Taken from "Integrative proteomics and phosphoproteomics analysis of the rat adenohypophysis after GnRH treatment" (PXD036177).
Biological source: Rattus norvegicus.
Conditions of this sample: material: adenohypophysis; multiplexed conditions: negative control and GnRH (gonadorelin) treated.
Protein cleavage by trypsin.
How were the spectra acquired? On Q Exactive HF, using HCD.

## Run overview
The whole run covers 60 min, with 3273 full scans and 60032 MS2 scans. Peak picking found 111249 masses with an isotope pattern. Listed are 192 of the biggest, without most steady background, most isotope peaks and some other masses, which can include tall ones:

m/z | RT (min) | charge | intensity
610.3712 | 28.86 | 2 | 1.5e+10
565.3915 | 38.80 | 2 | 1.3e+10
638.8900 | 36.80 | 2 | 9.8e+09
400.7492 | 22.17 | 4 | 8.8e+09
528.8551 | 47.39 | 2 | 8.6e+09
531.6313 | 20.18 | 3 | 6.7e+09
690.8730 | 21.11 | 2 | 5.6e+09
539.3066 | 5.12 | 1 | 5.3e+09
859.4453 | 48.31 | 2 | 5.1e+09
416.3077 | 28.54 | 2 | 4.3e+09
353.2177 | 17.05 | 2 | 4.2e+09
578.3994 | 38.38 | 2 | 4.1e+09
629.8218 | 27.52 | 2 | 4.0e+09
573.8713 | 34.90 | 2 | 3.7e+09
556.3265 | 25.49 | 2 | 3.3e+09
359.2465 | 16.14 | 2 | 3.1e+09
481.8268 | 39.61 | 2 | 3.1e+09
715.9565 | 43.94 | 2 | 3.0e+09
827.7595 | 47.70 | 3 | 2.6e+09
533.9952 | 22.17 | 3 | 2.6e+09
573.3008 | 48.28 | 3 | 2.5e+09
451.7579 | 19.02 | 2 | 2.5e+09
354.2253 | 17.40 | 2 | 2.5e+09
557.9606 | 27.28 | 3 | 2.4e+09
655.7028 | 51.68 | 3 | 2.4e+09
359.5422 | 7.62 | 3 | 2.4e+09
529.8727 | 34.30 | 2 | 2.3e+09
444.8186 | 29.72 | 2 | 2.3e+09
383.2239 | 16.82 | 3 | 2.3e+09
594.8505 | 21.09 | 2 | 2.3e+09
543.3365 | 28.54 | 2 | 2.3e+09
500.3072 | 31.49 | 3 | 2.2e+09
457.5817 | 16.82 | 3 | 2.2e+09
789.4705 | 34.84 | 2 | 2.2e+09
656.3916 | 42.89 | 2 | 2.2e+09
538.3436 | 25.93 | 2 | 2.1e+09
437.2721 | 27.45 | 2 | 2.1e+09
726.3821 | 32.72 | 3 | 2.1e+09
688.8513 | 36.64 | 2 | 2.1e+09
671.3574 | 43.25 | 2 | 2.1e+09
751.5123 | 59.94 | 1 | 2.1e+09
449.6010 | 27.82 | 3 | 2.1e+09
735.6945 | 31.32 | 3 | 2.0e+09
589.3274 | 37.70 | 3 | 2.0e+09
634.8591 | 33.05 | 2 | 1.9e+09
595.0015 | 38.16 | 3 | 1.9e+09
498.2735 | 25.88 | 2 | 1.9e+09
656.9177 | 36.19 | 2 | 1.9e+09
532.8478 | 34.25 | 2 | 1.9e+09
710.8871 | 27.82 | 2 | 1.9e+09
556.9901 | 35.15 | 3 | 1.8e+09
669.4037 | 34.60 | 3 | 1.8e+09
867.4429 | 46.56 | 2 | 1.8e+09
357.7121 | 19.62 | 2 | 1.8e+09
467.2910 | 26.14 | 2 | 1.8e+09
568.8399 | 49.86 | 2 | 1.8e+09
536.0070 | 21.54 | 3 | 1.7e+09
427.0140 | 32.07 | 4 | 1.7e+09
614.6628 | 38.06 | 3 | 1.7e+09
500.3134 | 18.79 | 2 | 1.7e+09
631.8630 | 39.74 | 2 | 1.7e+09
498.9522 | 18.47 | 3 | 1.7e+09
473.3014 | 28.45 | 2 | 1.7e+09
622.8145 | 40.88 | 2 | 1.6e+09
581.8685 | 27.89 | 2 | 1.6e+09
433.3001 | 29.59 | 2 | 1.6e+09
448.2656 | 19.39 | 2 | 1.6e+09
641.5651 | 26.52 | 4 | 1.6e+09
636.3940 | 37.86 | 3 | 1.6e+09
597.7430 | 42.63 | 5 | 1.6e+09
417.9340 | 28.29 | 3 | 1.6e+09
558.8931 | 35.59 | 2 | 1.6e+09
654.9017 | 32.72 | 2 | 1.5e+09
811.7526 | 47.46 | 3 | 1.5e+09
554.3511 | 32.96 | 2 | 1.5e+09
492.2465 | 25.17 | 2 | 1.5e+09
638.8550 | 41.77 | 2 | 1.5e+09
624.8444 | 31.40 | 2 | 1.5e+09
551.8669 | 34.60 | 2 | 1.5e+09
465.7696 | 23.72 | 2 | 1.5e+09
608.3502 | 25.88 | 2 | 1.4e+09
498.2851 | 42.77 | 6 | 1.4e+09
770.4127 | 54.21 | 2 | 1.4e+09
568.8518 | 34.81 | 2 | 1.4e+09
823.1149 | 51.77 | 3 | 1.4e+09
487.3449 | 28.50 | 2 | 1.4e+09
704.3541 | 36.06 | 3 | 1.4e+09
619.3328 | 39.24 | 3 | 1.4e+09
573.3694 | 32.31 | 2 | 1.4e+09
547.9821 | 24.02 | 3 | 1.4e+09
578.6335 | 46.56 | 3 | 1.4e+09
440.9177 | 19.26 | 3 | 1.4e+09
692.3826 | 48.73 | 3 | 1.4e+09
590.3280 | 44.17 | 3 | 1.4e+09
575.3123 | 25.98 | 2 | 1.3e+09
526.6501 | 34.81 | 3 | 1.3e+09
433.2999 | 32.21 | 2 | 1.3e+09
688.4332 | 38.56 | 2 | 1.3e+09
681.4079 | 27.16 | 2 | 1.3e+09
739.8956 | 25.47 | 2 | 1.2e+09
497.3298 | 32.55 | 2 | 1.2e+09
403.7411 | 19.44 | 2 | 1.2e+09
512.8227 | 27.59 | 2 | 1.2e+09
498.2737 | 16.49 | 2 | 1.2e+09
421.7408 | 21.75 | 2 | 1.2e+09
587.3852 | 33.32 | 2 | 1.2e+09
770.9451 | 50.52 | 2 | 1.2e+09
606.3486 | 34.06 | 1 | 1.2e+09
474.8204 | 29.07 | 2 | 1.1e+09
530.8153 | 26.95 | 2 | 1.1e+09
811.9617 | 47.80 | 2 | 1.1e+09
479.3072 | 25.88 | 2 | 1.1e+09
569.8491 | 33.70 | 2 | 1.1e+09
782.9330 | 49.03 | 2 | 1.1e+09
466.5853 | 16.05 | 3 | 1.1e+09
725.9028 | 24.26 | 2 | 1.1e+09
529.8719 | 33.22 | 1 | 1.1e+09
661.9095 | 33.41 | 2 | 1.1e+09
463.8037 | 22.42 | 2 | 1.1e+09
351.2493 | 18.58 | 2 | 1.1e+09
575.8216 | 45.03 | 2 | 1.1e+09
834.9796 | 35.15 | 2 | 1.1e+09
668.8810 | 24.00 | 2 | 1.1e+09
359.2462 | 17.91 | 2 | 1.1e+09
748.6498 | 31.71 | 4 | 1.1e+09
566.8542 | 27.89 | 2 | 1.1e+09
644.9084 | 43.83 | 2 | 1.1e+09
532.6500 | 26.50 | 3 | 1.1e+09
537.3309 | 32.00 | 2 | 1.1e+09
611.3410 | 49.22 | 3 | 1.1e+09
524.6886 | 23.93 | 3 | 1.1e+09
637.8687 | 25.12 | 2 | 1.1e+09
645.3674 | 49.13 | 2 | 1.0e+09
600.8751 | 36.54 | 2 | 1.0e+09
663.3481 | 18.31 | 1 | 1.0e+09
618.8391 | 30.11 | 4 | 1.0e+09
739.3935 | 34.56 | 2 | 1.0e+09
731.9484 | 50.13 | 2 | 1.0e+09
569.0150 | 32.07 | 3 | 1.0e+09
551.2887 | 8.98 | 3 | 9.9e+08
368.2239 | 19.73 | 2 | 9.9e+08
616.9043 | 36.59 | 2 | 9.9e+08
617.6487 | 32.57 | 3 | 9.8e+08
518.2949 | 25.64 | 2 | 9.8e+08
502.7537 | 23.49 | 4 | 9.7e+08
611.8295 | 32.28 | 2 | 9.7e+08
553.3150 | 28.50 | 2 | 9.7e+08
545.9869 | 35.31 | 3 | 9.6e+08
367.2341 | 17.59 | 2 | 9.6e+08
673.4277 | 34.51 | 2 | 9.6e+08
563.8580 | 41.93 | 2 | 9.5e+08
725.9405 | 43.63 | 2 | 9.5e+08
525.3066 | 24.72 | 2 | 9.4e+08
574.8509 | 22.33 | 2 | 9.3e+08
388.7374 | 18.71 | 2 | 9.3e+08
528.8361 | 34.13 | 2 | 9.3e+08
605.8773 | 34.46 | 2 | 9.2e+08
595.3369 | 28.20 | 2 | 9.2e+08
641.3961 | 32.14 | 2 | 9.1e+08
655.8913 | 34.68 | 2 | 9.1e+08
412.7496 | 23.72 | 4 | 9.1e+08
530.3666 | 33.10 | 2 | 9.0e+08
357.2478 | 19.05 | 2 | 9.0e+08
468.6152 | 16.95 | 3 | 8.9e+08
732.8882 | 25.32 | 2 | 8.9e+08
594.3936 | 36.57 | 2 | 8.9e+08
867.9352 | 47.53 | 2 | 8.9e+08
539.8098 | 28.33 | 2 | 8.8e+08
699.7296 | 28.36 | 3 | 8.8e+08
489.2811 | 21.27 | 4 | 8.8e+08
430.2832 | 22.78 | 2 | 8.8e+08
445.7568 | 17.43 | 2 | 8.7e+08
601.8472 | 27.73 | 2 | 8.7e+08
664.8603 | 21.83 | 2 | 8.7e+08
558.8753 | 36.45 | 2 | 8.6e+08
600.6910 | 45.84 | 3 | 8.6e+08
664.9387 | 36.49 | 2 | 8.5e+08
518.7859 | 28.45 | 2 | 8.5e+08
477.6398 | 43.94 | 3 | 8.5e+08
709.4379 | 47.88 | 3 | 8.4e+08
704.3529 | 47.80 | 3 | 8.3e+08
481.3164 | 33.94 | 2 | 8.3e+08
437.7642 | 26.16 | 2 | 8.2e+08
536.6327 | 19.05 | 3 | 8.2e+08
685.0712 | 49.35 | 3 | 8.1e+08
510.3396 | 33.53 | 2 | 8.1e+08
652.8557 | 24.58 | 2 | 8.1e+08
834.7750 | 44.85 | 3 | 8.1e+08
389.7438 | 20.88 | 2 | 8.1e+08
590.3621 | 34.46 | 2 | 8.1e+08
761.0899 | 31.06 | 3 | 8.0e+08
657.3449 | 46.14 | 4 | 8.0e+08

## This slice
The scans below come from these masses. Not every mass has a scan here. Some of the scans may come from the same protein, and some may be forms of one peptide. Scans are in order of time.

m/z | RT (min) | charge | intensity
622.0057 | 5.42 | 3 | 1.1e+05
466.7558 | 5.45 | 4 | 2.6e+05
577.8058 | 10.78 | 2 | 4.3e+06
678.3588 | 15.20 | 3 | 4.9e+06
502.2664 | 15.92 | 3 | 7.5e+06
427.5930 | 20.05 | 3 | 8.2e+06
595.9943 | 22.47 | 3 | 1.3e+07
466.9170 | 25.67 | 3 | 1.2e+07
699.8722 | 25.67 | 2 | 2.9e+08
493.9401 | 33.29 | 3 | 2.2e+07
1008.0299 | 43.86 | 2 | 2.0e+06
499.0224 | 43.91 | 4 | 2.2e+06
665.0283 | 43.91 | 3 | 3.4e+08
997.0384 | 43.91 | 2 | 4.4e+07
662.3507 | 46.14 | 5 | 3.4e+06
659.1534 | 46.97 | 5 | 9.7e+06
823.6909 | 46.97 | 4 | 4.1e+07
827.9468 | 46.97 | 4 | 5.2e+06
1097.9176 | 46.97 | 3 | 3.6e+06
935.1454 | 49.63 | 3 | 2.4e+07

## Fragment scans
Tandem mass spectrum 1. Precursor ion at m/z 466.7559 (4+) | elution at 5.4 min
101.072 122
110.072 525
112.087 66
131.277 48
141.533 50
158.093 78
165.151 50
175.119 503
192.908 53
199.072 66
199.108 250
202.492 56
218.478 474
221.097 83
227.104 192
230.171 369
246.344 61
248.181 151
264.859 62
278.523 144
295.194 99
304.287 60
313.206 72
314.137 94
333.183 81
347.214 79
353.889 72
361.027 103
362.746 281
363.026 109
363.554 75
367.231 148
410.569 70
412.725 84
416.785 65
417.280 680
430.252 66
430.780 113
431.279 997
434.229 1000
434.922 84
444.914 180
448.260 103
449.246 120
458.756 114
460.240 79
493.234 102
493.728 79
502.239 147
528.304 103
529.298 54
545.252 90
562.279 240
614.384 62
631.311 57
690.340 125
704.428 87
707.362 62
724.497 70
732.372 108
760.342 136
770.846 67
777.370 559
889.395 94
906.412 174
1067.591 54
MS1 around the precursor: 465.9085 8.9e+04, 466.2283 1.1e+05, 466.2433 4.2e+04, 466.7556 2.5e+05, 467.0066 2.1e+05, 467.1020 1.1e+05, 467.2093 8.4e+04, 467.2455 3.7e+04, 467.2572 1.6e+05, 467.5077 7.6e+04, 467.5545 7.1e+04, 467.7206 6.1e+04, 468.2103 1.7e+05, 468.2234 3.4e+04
Labelled peaks: {"175.119": "y1+ +R", "562.279": "y4+ +QQM", "690.340": "y5+ +Q", "777.370": "y6+ +S", "906.412": "y7+ +E", "502.239": "y8++ +P", "367.231": "b1+ +(tmt)-H", "724.497": "b2+ +K(tmt)", "362.746": "b2++", "431.279": "b3++ +H", "434.922": "b7+++", "158.093": "y1-NH3+", "545.252": "y4-NH3+", "760.342": "y6-NH3+", "889.395": "y7-NH3+", "493.234": "y8-H2O++", "493.728": "y8-NH3++", "199.108": "internal-PE-CO", "227.104": "internal-PE", "314.137": "internal-PES", "101.072": "immonium Q", "110.072": "immonium H", "112.087": "immonium R-NH3", "230.171": "cleaved tag"}
Assignment: (tmt)-HK(tmt)HPESQQQMR - very high, 98%
From: Spermatogenesis associated 13 (Spata13, A0A8I6ACW7)

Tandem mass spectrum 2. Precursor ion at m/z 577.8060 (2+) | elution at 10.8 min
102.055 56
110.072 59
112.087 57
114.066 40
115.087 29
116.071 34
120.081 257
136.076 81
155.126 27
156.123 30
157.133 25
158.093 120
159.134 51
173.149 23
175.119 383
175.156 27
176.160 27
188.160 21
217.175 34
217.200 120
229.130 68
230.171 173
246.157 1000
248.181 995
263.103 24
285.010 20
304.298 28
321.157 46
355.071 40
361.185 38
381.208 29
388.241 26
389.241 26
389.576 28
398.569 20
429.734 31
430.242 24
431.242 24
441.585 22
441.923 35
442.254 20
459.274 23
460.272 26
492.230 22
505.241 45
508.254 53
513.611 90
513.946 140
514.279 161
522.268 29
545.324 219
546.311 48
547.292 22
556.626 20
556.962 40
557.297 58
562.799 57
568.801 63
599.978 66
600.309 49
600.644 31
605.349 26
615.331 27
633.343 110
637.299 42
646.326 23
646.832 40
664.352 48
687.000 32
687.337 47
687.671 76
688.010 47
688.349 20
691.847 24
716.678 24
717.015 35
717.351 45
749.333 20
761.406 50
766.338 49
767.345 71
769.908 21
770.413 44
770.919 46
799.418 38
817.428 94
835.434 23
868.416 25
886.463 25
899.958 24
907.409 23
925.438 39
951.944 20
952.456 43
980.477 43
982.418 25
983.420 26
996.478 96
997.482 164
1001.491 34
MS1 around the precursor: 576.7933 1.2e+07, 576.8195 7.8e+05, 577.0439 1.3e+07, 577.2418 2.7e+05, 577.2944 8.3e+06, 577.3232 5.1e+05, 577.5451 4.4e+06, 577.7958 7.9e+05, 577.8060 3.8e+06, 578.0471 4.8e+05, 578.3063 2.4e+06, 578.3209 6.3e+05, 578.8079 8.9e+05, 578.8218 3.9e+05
Labelled peaks: {"175.119": "y1+ +R", "522.268": "y4+ +PSY", "868.416": "y8+", "388.241": "b2+ +(tmt)-GT", "459.274": "b3+ +A", "546.311": "b4+ +S", "633.343": "b5+ +S", "817.428": "b7+ +PS", "158.093": "y1-NH3+", "321.157": "y2-NH3+", "505.241": "y4-NH3+", "615.331": "b5-H2O+", "799.418": "b7-H2O+", "605.349": "a5+", "568.801": "p-H2O++", "112.087": "immonium R-NH3", "136.076": "immonium Y", "230.171": "cleaved tag"}
Assignment: (tmt)-GTASSPSYR - very high, 99%
From: Nuclear receptor coactivator (Ncoa1, A0A8I6GLM3)

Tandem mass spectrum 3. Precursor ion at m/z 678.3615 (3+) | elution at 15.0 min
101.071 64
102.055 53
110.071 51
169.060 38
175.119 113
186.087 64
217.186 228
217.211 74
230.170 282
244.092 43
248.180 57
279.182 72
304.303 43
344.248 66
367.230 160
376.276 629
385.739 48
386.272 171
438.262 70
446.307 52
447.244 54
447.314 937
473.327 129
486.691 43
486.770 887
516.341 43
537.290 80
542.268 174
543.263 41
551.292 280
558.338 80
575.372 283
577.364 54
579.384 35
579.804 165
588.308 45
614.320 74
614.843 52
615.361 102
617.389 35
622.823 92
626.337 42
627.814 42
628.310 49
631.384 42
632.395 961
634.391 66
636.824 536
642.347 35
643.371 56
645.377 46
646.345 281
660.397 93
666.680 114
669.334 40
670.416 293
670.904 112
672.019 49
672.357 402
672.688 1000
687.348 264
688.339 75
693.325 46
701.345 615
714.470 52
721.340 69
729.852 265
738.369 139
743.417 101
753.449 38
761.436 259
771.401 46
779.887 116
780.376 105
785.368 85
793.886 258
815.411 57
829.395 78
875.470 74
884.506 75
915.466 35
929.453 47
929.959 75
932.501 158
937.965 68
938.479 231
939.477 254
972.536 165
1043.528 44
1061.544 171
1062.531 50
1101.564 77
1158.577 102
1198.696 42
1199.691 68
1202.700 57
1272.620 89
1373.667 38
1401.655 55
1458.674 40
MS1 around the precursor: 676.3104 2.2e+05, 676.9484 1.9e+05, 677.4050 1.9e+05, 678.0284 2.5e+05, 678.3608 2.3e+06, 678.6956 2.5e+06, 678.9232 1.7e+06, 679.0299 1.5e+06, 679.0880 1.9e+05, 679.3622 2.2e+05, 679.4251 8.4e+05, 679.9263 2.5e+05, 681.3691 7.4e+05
Labelled peaks: {"376.276": "y1+ +K(tmt)", "447.314": "y2+ +A", "575.372": "y3+ +Q", "632.395": "y4+ +G", "761.436": "y5+ +E", "875.470": "y6+ +N", "932.501": "y7+ +G", "1061.544": "y8+ +E", "386.272": "b1+ +(tmt)-R", "385.739": "b5++", "972.536": "b7+ +SD", "486.770": "b7++", "1101.564": "b8+ +E", "551.292": "b8++", "1158.577": "b9+ +G", "579.804": "b9++", "1272.620": "b10+ +N", "636.824": "b10++", "701.345": "b11++ +E", "729.852": "b12++ +G", "793.886": "b13++ +Q", "829.395": "b14++ +A", "558.338": "y3-NH3+", "615.361": "y4-NH3+", "743.417": "y5-H2O+", "915.466": "y7-NH3+", "1043.528": "y8-H2O+", "815.411": "y14-H2O++", "579.384": "b3-NH3+", "753.449": "b5-NH3+", "627.814": "b10-H2O++", "628.310": "b10-NH3++", "721.340": "b12-NH3++", "785.368": "b13-NH3++", "672.357": "p-H2O+++", "672.688": "p-NH3+++", "186.087": "internal-GQ", "244.092": "internal-NE", "101.071": "immonium Q", "102.055": "immonium E", "230.170": "cleaved tag"}
Assignment: (tmt)-RPLSSSDEGNEGQAK(tmt) - very high, 99%
From: Phosphatase and actin regulator 4 (Phactr4, A0A8I6AQY6)

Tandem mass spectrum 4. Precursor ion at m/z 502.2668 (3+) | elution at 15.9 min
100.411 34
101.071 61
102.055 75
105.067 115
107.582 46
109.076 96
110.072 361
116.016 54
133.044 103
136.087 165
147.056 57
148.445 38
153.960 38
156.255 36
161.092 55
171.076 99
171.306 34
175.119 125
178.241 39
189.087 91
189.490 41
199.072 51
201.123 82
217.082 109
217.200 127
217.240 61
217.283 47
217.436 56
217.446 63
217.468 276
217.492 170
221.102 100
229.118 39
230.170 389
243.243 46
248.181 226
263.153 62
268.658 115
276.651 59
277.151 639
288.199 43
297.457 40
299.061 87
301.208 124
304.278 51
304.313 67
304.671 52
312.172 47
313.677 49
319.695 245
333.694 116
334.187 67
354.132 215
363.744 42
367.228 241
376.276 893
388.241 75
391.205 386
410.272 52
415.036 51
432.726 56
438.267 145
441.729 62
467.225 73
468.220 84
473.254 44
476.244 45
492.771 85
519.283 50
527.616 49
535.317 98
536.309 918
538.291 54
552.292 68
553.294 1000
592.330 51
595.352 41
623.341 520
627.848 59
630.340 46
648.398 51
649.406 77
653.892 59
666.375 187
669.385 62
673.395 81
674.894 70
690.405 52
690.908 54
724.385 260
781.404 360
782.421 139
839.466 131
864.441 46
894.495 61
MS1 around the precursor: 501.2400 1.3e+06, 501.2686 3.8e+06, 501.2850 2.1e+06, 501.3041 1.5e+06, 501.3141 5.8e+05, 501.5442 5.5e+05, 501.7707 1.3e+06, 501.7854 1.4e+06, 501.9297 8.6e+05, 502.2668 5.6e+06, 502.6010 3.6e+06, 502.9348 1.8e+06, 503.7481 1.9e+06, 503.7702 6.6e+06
Labelled peaks: {"376.276": "y1+ +K(tmt)", "536.309": "y2+ +C(cam)", "268.658": "y2++", "623.341": "y3+ +S", "312.172": "y3++", "724.385": "y4+ +T", "367.228": "b1+ +(tmt)-H", "438.267": "b2+ +A", "553.294": "b3+ +D", "277.151": "b3++", "666.375": "b4+ +I", "333.694": "b4++", "781.404": "b5+ +D", "391.205": "b5++", "441.729": "b6++ +T", "519.283": "y2-NH3+", "864.441": "b6-H2O+", "432.726": "b6-H2O++", "476.244": "b7-H2O++", "410.272": "a2+", "161.092": "internal-TS-CO", "171.076": "internal-TS-H2O", "189.087": "internal-TS", "199.072": "internal-DT-H2O", "201.123": "internal-DI-CO", "217.082": "internal-DT", "229.118": "internal-DI", "110.072": "immonium H", "133.044": "immonium C(cam)", "230.170": "cleaved tag"}
Assignment: (tmt)-HADIDTSC(cam)K(tmt) - very high, 99%
From: Nuclear receptor coactivator (Ncoa1, A0A8I6GLM3)

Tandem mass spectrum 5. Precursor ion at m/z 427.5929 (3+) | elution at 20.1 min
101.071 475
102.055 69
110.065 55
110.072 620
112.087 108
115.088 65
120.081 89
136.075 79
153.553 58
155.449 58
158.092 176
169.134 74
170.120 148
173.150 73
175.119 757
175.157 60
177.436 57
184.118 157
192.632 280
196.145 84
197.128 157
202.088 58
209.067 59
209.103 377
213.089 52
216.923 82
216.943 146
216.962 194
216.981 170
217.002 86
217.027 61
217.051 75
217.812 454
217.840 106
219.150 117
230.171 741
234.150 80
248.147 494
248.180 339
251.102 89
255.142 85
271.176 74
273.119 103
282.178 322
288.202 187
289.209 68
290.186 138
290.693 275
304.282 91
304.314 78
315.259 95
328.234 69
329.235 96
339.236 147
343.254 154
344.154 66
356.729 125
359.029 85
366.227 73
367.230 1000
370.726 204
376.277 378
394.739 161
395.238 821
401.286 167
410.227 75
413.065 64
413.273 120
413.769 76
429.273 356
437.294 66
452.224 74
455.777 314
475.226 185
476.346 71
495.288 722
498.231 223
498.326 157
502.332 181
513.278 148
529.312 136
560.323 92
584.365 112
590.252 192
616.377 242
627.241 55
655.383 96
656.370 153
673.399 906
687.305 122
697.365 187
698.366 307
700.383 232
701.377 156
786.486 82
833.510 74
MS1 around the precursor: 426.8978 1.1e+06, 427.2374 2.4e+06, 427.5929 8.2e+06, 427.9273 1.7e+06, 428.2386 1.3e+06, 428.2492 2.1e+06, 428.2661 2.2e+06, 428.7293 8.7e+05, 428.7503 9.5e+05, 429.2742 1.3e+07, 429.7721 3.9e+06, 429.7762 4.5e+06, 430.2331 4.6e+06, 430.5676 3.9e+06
Labelled peaks: {"175.119": "y1+ +R", "288.202": "y2+ +I", "401.286": "y3+ +L", "502.332": "y4+ +T", "616.377": "y5+ +N", "673.399": "y6+ +G", "786.486": "y7+ +I", "367.230": "b1+ +(tmt)-H", "184.118": "b1++", "495.288": "b2+ +Q", "248.147": "b2++", "158.092": "y1-NH3+", "271.176": "y2-NH3+", "192.632": "y3-NH3++", "655.383": "y6-H2O+", "656.370": "y6-NH3+", "339.236": "a1+", "273.119": "internal-GNT", "101.071": "immonium Q", "110.072": "immonium H", "112.087": "immonium R-NH3", "230.171": "cleaved tag"}
Assignment: (tmt)-HQIGNTLIR - very high, 99%
From: Phosphatase and actin regulator 4 (Phactr4, A0A8I6AQY6)

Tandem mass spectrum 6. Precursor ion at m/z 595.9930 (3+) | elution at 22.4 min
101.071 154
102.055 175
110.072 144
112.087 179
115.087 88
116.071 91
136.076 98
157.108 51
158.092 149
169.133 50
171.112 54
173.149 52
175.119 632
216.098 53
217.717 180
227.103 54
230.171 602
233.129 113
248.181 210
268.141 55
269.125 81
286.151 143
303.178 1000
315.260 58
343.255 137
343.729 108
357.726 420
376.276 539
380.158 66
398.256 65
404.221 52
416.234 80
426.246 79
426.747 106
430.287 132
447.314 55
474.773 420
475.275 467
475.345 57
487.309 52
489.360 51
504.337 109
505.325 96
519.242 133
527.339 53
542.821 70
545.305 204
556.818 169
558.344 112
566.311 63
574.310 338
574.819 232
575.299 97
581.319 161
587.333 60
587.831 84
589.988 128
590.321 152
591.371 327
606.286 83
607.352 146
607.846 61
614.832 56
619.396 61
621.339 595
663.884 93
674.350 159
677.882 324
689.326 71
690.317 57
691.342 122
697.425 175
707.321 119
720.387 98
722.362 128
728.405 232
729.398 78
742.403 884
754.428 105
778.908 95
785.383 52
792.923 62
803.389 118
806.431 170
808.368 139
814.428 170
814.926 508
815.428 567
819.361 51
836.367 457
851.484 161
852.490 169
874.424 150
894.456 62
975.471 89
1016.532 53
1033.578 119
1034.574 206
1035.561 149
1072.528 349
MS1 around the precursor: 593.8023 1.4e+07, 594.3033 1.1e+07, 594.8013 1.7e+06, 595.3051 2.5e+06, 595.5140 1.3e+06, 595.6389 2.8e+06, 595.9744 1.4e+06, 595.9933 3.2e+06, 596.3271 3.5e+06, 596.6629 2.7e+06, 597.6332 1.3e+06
Labelled peaks: {"175.119": "y1+ +R", "303.178": "y2+ +Q", "545.305": "y4+ +LE", "674.350": "y5+ +E", "803.389": "y6+ +E", "874.424": "y7+ +A", "975.471": "y8+ +T", "1072.528": "y9+ +P", "722.362": "y12++ +SQR", "343.255": "b1+ +(tmt)-L", "430.287": "b2+ +S", "558.344": "b3+ +Q", "357.726": "b4++ +R", "556.818": "b8++", "621.339": "b9++ +E", "677.882": "b10++ +L", "742.403": "b11++ +E", "806.431": "b12++ +Q", "157.108": "y1-H2O+", "158.092": "y1-NH3+", "286.151": "y2-NH3+", "785.383": "y6-H2O+", "697.425": "b4-NH3+", "315.260": "a1+", "589.988": "p-H2O+++", "590.321": "p-NH3+++", "426.246": "internal-RPTA", "101.071": "immonium Q", "102.055": "immonium E", "112.087": "immonium R-NH3", "230.171": "cleaved tag"}
Assignment: (tmt)-LSQRPTAEELEQR - very high, 99%
From: Phosphatase and actin regulator 4 (Phactr4, A0A8I6AQY6)

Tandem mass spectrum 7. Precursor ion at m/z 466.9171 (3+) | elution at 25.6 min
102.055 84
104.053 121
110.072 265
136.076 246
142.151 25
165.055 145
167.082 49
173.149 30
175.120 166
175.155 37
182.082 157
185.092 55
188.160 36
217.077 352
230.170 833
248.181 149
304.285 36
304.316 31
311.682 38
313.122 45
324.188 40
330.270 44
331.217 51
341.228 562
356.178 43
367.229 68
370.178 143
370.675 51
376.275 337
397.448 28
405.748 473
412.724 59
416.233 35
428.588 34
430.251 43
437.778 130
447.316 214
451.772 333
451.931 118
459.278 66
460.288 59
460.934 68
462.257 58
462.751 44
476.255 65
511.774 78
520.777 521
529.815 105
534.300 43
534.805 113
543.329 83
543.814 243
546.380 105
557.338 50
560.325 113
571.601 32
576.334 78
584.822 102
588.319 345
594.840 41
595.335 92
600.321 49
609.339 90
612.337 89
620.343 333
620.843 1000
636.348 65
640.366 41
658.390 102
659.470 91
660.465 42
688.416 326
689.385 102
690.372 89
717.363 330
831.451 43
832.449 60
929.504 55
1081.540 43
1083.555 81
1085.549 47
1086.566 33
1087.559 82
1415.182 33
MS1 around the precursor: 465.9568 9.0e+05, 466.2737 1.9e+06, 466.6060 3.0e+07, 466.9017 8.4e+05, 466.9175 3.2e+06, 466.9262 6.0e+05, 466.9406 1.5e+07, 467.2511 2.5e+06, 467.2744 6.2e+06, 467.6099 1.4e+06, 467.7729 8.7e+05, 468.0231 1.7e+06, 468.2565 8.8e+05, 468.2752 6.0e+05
Labelled peaks: {"182.082": "y1+ +Y", "313.122": "y2+ +M", "416.233": "b2+ +(tmt)-GE", "451.772": "b4++ +EK(tmt)", "543.814": "b6++ +PS", "609.339": "b7++ +M", "534.805": "b6-H2O++", "102.055": "immonium E", "104.053": "immonium M", "136.076": "immonium Y", "230.170": "cleaved tag"}
Assignment: (tmt)-GEEK(tmt)PSMY - high, 90%
From: Proteasome activator complex subunit 2 (Psme2, Q63798)

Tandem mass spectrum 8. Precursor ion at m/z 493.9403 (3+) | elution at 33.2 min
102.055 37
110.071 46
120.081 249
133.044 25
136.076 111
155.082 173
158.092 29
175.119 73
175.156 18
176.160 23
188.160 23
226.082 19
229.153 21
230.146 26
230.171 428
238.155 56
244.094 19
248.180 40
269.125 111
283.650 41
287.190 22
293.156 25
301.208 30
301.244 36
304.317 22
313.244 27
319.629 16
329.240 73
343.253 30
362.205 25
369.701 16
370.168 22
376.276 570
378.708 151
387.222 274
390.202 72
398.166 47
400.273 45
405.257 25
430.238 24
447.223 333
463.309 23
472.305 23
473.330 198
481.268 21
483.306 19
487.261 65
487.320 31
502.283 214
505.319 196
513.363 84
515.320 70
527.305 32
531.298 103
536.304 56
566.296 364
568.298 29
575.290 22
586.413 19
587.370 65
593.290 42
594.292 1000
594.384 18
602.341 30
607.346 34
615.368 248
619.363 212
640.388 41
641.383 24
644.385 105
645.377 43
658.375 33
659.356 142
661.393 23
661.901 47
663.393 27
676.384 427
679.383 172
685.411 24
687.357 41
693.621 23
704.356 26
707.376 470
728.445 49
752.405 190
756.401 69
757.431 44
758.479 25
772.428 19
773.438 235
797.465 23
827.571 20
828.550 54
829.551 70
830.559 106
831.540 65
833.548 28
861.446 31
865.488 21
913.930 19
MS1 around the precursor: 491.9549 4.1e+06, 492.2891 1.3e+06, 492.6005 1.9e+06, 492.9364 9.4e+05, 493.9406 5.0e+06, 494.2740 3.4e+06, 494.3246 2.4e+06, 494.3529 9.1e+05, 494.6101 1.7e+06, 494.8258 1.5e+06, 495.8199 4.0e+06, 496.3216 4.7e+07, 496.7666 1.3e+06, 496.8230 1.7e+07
Labelled peaks: {"376.276": "y1+ +K(tmt)", "505.319": "y2+ +E", "619.363": "y3+ +N", "676.384": "y4+ +G", "773.438": "y5+ +P", "387.222": "y5++", "390.202": "b1+ +(tmt)-C(cam)", "447.223": "b2+ +G", "594.292": "b3+ +F", "707.376": "b4+ +L", "861.446": "b6+ +PG", "602.341": "y3-NH3+", "658.375": "y4-H2O+", "659.356": "y4-NH3+", "378.708": "y5-NH3++", "362.205": "a1+", "566.296": "a3+", "679.383": "a4+", "155.082": "internal-PG", "226.082": "internal-NE-H2O", "244.094": "internal-NE", "269.125": "internal-PGN", "398.166": "internal-PGNE", "102.055": "immonium E", "120.081": "immonium F", "133.044": "immonium C(cam)", "230.171": "cleaved tag"}
Assignment: (tmt)-C(cam)GFLPGNEK(tmt) - very high, 99%
From: Proteasome activator complex subunit 2 (Psme2, Q63798)

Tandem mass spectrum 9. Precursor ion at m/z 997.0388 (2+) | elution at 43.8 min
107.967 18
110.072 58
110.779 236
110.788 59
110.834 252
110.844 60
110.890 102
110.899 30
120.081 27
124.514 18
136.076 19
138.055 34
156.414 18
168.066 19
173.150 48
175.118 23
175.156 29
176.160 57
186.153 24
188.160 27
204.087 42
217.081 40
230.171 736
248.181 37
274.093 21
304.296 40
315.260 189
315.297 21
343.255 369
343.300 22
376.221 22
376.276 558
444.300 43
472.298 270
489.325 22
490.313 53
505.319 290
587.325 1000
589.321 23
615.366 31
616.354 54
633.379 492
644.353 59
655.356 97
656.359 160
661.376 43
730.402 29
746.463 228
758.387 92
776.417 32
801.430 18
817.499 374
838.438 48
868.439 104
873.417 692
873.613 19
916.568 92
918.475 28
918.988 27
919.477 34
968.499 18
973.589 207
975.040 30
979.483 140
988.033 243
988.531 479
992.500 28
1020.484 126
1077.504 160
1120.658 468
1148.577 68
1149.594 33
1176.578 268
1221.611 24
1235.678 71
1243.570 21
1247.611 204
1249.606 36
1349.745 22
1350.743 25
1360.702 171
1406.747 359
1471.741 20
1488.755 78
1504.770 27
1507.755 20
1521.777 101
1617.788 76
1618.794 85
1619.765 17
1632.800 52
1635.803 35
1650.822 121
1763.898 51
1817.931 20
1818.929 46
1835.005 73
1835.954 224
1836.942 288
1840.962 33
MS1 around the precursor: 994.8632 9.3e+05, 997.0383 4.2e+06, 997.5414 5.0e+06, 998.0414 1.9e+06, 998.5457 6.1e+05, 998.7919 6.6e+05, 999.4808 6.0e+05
Labelled peaks: {"376.276": "y1+ +K(tmt)", "505.319": "y2+ +E", "633.379": "y3+ +Q", "746.463": "y4+ +I", "817.499": "y5+ +A", "916.568": "y6+ +V", "973.589": "y7+ +G", "1120.658": "y8+ +F", "1235.678": "y9+ +D", "1406.747": "y11+ +GN", "1521.777": "y12+ +D", "1650.822": "y13+ +E", "343.255": "b1+ +(tmt)-I", "472.298": "b2+ +E", "587.325": "b3+ +D", "644.353": "b4+ +G", "758.387": "b5+ +N", "873.417": "b6+ +D", "1020.484": "b7+ +F", "1077.504": "b8+ +G", "1176.578": "b9+ +V", "1247.611": "b10+ +A", "1360.702": "b11+ +I", "1488.755": "b12+ +Q", "1617.788": "b13+ +E", "615.366": "y3-H2O+", "616.354": "y3-NH3+", "1632.800": "y13-H2O+", "1471.741": "b12-NH3+", "315.260": "a1+", "444.300": "a2+", "1148.577": "a9+", "988.033": "p-H2O++", "988.531": "p-NH3++", "120.081": "immonium F", "230.171": "cleaved tag", "1618.794": "b13+ 13C"}
Assignment: (tmt)-IEDGNDFGVAIQEK(tmt) - very high, 99%
From: Proteasome activator complex subunit 2 (Psme2, Q63798)

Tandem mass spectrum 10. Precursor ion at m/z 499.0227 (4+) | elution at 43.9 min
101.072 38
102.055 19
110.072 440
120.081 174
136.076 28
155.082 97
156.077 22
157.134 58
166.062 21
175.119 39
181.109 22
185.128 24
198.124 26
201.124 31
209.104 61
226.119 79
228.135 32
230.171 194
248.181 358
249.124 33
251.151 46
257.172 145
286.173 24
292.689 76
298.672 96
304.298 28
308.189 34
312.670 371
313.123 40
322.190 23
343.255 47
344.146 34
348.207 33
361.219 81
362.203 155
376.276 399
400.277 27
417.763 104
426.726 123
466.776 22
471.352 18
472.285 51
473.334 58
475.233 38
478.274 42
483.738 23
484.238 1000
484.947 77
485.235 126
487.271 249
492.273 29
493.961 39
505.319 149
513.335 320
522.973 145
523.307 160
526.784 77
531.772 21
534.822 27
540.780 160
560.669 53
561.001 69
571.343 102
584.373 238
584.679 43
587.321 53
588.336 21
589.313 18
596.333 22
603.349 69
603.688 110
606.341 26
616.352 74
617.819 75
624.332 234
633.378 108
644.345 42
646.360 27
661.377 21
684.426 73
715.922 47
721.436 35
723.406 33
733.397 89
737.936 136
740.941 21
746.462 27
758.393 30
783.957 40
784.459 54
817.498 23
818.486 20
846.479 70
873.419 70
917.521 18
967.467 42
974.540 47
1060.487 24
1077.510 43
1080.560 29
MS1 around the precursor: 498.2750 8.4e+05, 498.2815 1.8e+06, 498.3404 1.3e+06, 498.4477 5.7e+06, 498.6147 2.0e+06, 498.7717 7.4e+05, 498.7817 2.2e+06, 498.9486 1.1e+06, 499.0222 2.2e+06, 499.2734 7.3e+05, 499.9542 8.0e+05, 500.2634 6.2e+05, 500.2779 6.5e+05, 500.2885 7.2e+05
Same neutral mass as scan 9, in a different charge state and at about the same time. Shared peaks include scan 9's b5+, b6+, b8+, y1+, y2+, y3+, y4+ and y5+.
Labelled peaks: {"376.276": "y1+ +K(tmt)", "505.319": "y2+ +E", "633.378": "y3+ +Q", "746.462": "y4+ +I", "817.498": "y5+ +A", "343.255": "b1+ +(tmt)-I", "587.321": "b3+ +ED", "644.345": "b4+ +G", "758.393": "b5+ +N", "873.419": "b6+ +D", "1077.510": "b8+ +FG", "616.352": "y3-NH3+", "308.189": "y3-H2O++", "1060.487": "b8-NH3+", "101.072": "immonium Q", "102.055": "immonium E", "120.081": "immonium F", "230.171": "cleaved tag"}
Assignment: (tmt)-IEDGNDFGVAIQEK(tmt) - high, 90%
From: Proteasome activator complex subunit 2 (Psme2, Q63798)

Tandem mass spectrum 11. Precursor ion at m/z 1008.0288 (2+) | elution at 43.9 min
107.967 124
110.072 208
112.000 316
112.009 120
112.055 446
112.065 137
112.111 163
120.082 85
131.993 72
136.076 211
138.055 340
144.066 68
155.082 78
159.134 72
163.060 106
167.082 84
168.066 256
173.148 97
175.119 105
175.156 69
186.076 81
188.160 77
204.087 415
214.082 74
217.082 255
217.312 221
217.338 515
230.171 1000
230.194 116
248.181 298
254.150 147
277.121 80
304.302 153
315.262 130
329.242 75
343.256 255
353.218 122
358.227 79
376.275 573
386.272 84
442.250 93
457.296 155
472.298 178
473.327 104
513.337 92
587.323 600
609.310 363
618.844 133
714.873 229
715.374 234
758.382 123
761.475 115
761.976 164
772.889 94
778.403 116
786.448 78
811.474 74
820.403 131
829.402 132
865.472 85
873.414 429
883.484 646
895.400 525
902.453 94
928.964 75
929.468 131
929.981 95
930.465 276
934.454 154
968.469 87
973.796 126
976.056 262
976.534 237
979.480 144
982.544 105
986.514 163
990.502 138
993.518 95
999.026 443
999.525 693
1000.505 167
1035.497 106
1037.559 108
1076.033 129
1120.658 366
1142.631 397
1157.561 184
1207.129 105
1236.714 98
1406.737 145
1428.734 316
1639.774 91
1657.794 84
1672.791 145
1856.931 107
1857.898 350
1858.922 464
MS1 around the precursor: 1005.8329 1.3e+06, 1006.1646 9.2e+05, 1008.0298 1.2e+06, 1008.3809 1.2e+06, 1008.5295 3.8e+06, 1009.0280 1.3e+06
Labelled peaks: {"376.275": "y1+ +K(tmt)", "1120.658": "y8+", "1428.734": "y11+ +GND(na)", "714.873": "y11++", "1672.791": "y13+ +ED", "343.256": "b1+ +(tmt)-I", "472.298": "b2+ +E", "587.323": "b3+ +D", "758.382": "b5+ +GN", "895.400": "b6+ +D(na)", "1639.774": "b13+", "315.262": "a1+", "999.026": "p-H2O++", "999.525": "p-NH3++", "120.082": "immonium F", "230.171": "cleaved tag", "715.374": "y11++ 13C"}
Assignment: (tmt)-IEDGNDFGVAIQEK(tmt) and a sodium ion in place of a proton (+21.982 Da), position not fixed by the fragments - very low, 30%; or other - moderate, 70%
From: Proteasome activator complex subunit 2 (Psme2, Q63798), if the peptide is right

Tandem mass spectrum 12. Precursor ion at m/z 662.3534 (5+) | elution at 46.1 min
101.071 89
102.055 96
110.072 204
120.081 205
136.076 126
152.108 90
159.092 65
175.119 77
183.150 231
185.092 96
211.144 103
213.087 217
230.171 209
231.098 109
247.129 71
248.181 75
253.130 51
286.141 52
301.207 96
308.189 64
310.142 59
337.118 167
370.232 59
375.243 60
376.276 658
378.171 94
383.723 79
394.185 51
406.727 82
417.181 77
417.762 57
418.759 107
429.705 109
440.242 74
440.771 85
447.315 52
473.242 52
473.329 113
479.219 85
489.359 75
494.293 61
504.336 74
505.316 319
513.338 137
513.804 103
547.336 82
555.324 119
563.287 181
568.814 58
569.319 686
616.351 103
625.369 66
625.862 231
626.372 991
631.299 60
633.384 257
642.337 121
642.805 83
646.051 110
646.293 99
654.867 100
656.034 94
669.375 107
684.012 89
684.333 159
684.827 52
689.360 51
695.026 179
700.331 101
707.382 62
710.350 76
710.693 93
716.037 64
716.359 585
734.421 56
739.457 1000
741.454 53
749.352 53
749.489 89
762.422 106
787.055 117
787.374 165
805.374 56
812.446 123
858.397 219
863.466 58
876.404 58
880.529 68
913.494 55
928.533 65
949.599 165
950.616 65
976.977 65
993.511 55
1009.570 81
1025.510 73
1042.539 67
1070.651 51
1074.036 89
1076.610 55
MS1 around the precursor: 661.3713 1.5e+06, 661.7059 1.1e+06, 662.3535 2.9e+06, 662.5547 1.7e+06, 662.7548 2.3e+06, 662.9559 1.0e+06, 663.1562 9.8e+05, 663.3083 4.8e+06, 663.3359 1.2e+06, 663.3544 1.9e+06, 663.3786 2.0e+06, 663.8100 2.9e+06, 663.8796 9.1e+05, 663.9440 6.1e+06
Labelled peaks: {"376.276": "y1+ +K(tmt)", "505.316": "y2+ +E", "633.384": "y3+ +Q", "762.422": "y4+ +E", "863.466": "y5+ +T", "976.977": "y12++", "1025.510": "y13++ +P", "684.012": "y13+++", "1074.036": "y14++ +P", "716.359": "y14+++", "787.055": "y16+++ +PD", "301.207": "b1+ +(tmt)-A", "626.372": "b4+ +PLD", "739.457": "b5+ +I", "949.599": "b7+ +PI", "616.351": "y3-NH3+", "308.189": "y3-H2O++", "993.511": "y13-CH4SO++", "310.142": "internal-PDP", "101.071": "immonium Q", "102.055": "immonium E", "230.171": "cleaved tag"}
Assignment: (tmt)-APLDIPIPDPPPK(tmt)DDEM(ox)ETEQEK(tmt) - very high, 99%
From: Proteasome activator complex subunit 2 (Psme2, Q63798)

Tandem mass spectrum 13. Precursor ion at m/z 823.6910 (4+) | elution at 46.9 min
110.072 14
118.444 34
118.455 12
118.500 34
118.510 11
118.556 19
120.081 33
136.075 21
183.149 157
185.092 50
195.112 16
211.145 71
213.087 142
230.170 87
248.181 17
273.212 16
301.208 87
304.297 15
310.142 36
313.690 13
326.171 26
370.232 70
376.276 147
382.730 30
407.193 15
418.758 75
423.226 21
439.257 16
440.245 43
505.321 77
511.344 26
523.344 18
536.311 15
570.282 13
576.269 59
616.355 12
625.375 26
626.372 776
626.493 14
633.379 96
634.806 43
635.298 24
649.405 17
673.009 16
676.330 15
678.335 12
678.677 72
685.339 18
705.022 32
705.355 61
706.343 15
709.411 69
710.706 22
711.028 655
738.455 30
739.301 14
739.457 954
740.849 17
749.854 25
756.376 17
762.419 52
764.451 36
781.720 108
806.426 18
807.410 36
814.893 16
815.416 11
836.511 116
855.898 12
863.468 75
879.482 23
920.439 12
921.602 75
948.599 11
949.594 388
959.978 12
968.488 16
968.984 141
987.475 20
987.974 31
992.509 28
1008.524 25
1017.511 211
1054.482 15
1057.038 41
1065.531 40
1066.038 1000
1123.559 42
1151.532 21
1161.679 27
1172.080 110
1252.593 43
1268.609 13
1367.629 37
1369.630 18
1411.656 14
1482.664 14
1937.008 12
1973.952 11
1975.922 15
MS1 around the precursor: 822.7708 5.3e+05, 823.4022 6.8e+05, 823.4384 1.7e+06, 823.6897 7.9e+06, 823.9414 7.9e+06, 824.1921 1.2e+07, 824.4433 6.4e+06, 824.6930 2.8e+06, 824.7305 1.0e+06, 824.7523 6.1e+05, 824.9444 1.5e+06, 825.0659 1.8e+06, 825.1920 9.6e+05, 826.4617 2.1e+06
Against scan 12, this peptide measures about 16.00 Da lighter. Recurring here: scan 12's b4+, b5+, b7+, y1+, y2+, y3+, y4+ and y5+. Moved by the same mass, divided by the ion's charge: that scan's y12++ to 968.984, y13++ to 1017.511, y13+++ to 678.677, y14++ to 1066.038, y14+++ to 711.028.
Labelled peaks: {"376.276": "y1+ +K(tmt)", "505.321": "y2+ +E", "633.379": "y3+ +Q", "762.419": "y4+ +E", "863.468": "y5+ +T", "992.509": "y6+ +E", "1123.559": "y7+ +M", "1252.593": "y8+ +E", "1367.629": "y9+ +D", "968.984": "y12++ +PK(tmt)D", "1017.511": "y13++ +P", "678.677": "y13+++", "1066.038": "y14++ +P", "711.028": "y14+++", "1172.080": "y16++ +PD", "781.720": "y16+++", "301.208": "b1+ +(tmt)-A", "511.344": "b3+ +PL", "626.372": "b4+ +D", "739.457": "b5+ +I", "836.511": "b6+ +P", "949.594": "b7+ +I", "1161.679": "b9+ +PD", "616.355": "y3-NH3+", "959.978": "y12-H2O++", "1057.038": "y14-H2O++", "273.212": "a1+", "921.602": "a7+", "183.149": "internal-PL-CO", "185.092": "internal-PD-CO", "195.112": "internal-PP", "211.145": "internal-PL", "213.087": "internal-PD", "310.142": "internal-PDP", "326.171": "internal-PLD", "407.193": "internal-PDPP", "423.226": "internal-PIPD", "439.257": "internal-PLDI", "536.311": "internal-PLDIP", "764.451": "internal-PPPK(tmt)D", "879.482": "internal-PPPK(tmt)DD", "230.170": "cleaved tag"}
Assignment: (tmt)-APLDIPIPDPPPK(tmt)DDEMETEQEK(tmt) - very high, 99%
From: Proteasome activator complex subunit 2 (Psme2, Q63798)

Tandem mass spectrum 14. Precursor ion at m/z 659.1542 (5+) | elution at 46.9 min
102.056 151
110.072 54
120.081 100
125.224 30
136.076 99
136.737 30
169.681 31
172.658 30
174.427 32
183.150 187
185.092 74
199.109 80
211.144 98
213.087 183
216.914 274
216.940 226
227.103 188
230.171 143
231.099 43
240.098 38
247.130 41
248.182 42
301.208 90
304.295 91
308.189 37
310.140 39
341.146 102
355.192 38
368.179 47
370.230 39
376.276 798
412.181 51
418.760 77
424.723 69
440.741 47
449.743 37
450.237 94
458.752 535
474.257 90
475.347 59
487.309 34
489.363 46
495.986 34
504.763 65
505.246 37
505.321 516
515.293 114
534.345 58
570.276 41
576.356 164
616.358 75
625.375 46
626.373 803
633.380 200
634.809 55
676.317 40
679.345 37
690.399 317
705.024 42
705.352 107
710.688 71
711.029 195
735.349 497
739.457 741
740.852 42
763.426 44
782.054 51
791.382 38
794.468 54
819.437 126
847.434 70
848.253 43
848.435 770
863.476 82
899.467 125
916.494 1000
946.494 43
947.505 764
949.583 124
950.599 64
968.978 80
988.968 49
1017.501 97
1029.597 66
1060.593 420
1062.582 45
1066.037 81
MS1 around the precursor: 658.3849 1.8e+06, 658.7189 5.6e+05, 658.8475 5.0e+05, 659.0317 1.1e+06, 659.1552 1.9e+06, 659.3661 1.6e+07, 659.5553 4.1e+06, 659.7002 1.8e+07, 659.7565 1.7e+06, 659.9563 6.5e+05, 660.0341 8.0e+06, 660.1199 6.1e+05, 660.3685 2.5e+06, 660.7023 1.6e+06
The same neutral mass as scan 13, at another charge and at about the same time. Shared peaks include that scan's y1+, y2+, y3+, y5+, y12++, y13++, y14++ and y14+++.
Labelled peaks: {"376.276": "y1+ +K(tmt)", "505.321": "y2+ +E", "633.380": "y3+ +Q", "863.476": "y5+ +TE", "968.978": "y12++", "1017.501": "y13++ +P", "1066.037": "y14++ +P", "711.029": "y14+++", "301.208": "b1+ +(tmt)-A", "626.373": "b4+ +PLD", "739.457": "b5+ +I", "949.583": "b7+ +PI", "487.309": "y2-H2O+", "616.358": "y3-NH3+", "308.189": "y3-H2O++", "310.140": "internal-PDP", "102.056": "immonium E", "230.171": "cleaved tag"}
Assignment: (tmt)-APLDIPIPDPPPK(tmt)DDEMETEQEK(tmt) - very high, 99%
From: Proteasome activator complex subunit 2 (Psme2, Q63798)

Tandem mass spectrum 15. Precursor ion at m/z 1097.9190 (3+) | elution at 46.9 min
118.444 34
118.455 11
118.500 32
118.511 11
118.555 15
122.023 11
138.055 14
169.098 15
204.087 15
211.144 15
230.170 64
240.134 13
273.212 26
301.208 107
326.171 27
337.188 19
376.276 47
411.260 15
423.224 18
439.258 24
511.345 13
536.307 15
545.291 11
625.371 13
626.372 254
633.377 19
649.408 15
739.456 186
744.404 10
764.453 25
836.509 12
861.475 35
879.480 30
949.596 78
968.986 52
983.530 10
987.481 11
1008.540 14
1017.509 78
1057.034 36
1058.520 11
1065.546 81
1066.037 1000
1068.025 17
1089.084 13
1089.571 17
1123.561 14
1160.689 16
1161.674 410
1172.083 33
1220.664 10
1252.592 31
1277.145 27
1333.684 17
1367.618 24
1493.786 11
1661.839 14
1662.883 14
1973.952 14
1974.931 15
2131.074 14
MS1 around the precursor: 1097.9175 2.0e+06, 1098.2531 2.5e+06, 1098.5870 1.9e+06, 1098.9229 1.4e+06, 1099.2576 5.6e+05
Same neutral mass as scan 13, in a different charge state and at about the same time. The peaks in common include that scan's y3+, y7+, y8+, y9+, y12++, y13++, y14++ and y16++.
Labelled peaks: {"376.276": "y1+ +K(tmt)", "633.377": "y3+ +QE", "1123.561": "y7+", "1252.592": "y8+ +E", "1367.618": "y9+ +D", "968.986": "y12++ +PK(tmt)D", "1017.509": "y13++ +P", "2131.074": "y14+ +P", "1066.037": "y14++", "1172.083": "y16++ +PD", "1277.145": "y18++ +PI", "1333.684": "y19++ +I", "301.208": "b1+ +(tmt)-A", "511.345": "b3+ +PL", "626.372": "b4+ +D", "739.456": "b5+ +I", "836.509": "b6+ +P", "949.596": "b7+ +I", "1161.674": "b9+ +PD", "744.404": "y4-H2O+", "1057.034": "y14-H2O++", "273.212": "a1+", "211.144": "internal-PL", "326.171": "internal-PLD", "423.224": "internal-PIPD", "439.258": "internal-PLDI", "536.307": "internal-PLDIP", "764.453": "internal-PPPK(tmt)D", "879.480": "internal-PPPK(tmt)DD", "230.170": "cleaved tag"}
Assignment: (tmt)-APLDIPIPDPPPK(tmt)DDEMETEQEK(tmt) - very high, 99%
From: Proteasome activator complex subunit 2 (Psme2, Q63798)

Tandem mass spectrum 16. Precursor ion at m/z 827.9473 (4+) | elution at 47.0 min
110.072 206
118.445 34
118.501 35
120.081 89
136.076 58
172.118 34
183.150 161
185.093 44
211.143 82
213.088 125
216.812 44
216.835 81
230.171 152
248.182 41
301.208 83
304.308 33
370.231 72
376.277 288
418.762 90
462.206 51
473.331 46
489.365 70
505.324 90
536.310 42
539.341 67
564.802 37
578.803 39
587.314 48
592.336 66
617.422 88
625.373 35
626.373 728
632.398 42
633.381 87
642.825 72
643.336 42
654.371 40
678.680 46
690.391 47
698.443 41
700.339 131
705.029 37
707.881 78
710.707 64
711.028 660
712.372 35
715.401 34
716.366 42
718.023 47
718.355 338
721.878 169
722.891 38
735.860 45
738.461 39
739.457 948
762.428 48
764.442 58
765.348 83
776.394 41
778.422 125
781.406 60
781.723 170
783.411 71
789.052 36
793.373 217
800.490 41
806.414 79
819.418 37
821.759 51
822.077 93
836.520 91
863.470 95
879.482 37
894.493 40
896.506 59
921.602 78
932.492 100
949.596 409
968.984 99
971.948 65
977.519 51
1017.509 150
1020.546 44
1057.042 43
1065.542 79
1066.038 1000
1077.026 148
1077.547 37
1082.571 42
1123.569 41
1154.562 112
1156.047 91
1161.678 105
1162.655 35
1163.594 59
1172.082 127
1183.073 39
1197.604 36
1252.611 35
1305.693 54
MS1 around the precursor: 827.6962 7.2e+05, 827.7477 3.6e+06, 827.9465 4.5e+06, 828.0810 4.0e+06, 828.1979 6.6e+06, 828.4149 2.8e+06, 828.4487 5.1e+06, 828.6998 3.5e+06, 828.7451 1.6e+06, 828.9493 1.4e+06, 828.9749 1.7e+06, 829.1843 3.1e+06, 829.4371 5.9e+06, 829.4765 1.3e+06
Labelled peaks: {"376.277": "y1+ +K(tmt)", "505.324": "y2+ +E", "633.381": "y3+ +Q", "762.428": "y4+ +E", "863.470": "y5+ +T", "1123.569": "y7+ +ME", "1252.611": "y8+ +E", "968.984": "y12++", "1017.509": "y13++ +P", "678.680": "y13+++", "1066.038": "y14++ +P", "711.028": "y14+++", "301.208": "b1+ +(tmt)-A", "626.373": "b4+ +PLD", "739.457": "b5+ +I", "836.520": "b6+ +P", "949.596": "b7+ +I", "1057.042": "y14-H2O++", "921.602": "a7+", "183.150": "internal-PL-CO", "185.093": "internal-DP-CO", "211.143": "internal-PL", "213.088": "internal-DP", "536.310": "internal-PLDIP", "879.482": "internal-PPPK(tmt)DD", "230.171": "cleaved tag"}
Assignment: (tmt)-APLDIPIP(ox)DPPPK(tmt)DDEMETEQEK(tmt) picked at isotope +1 - low, 45%; or (tmt)-APLDIPIPDP(ox)PPK(tmt)DDEMETEQEK(tmt) picked at isotope +1 - very low, 35%; or other - very low, 20%
From: Proteasome activator complex subunit 2 (Psme2, Q63798), if the peptide is right

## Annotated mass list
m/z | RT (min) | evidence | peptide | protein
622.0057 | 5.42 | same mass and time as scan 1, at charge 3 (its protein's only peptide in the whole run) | (tmt)-HK(tmt)HPESQQQMR | Spata13 (rests on one peptide)
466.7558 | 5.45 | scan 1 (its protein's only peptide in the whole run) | (tmt)-HK(tmt)HPESQQQMR | Spata13 (rests on one peptide)
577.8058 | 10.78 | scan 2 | (tmt)-GTASSPSYR | Ncoa1
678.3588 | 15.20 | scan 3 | (tmt)-RPLSSSDEGNEGQAK(tmt) | Phactr4
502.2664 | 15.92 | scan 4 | (tmt)-HADIDTSC(cam)K(tmt) | Ncoa1
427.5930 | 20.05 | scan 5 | (tmt)-HQIGNTLIR | Phactr4
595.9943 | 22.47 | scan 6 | (tmt)-LSQRPTAEELEQR | Phactr4
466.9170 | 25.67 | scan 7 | (tmt)-GEEK(tmt)PSMY | Psme2
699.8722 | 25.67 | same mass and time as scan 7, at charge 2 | (tmt)-GEEK(tmt)PSMY | Psme2
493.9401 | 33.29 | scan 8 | (tmt)-C(cam)GFLPGNEK(tmt) | Psme2
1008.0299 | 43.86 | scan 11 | (tmt)-IEDGNDFGVAIQEK(tmt) with a sodium ion in place of a proton (+21.982 Da); the site is not settled (only a guess) | Psme2, if the peptide is right
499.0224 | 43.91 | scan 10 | (tmt)-IEDGNDFGVAIQEK(tmt) | Psme2
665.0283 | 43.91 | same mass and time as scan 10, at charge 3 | (tmt)-IEDGNDFGVAIQEK(tmt) | Psme2
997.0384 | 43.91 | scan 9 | (tmt)-IEDGNDFGVAIQEK(tmt) | Psme2
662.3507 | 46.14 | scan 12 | (tmt)-APLDIPIPDPPPK(tmt)DDEM(ox)ETEQEK(tmt) | Psme2
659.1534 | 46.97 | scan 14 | (tmt)-APLDIPIPDPPPK(tmt)DDEMETEQEK(tmt) | Psme2
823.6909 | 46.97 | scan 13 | (tmt)-APLDIPIPDPPPK(tmt)DDEMETEQEK(tmt) | Psme2
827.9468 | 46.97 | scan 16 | (tmt)-APLDIPIP(ox)DPPPK(tmt)DDEMETEQEK(tmt) picked at isotope +1 (only a guess) | Psme2, if the peptide is right
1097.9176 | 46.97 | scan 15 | (tmt)-APLDIPIPDPPPK(tmt)DDEMETEQEK(tmt) | Psme2
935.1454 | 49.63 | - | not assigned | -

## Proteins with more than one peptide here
- Scans 2 and 4: 2 peptides of Nuclear receptor coactivator (Ncoa1, A0A8I6GLM3). These scans cover residues 321-329 and 648-656 of its 1443 residues.
- Scans 3, 5 and 6: 3 peptides of Phosphatase and actin regulator 4 (Phactr4, A0A8I6AQY6). These scans cover residues 196-210, 602-610 and 612-624 of its 725 residues.
- Scans 7, 8, 9, 10, 12, 13, 14 and 15: 4 peptides of Proteasome activator complex subunit 2 (Psme2, Q63798). These scans cover residues 62-84, 90-98, 131-144 and 231-238 of its 238 residues. Scans 11 and 16 may belong here too.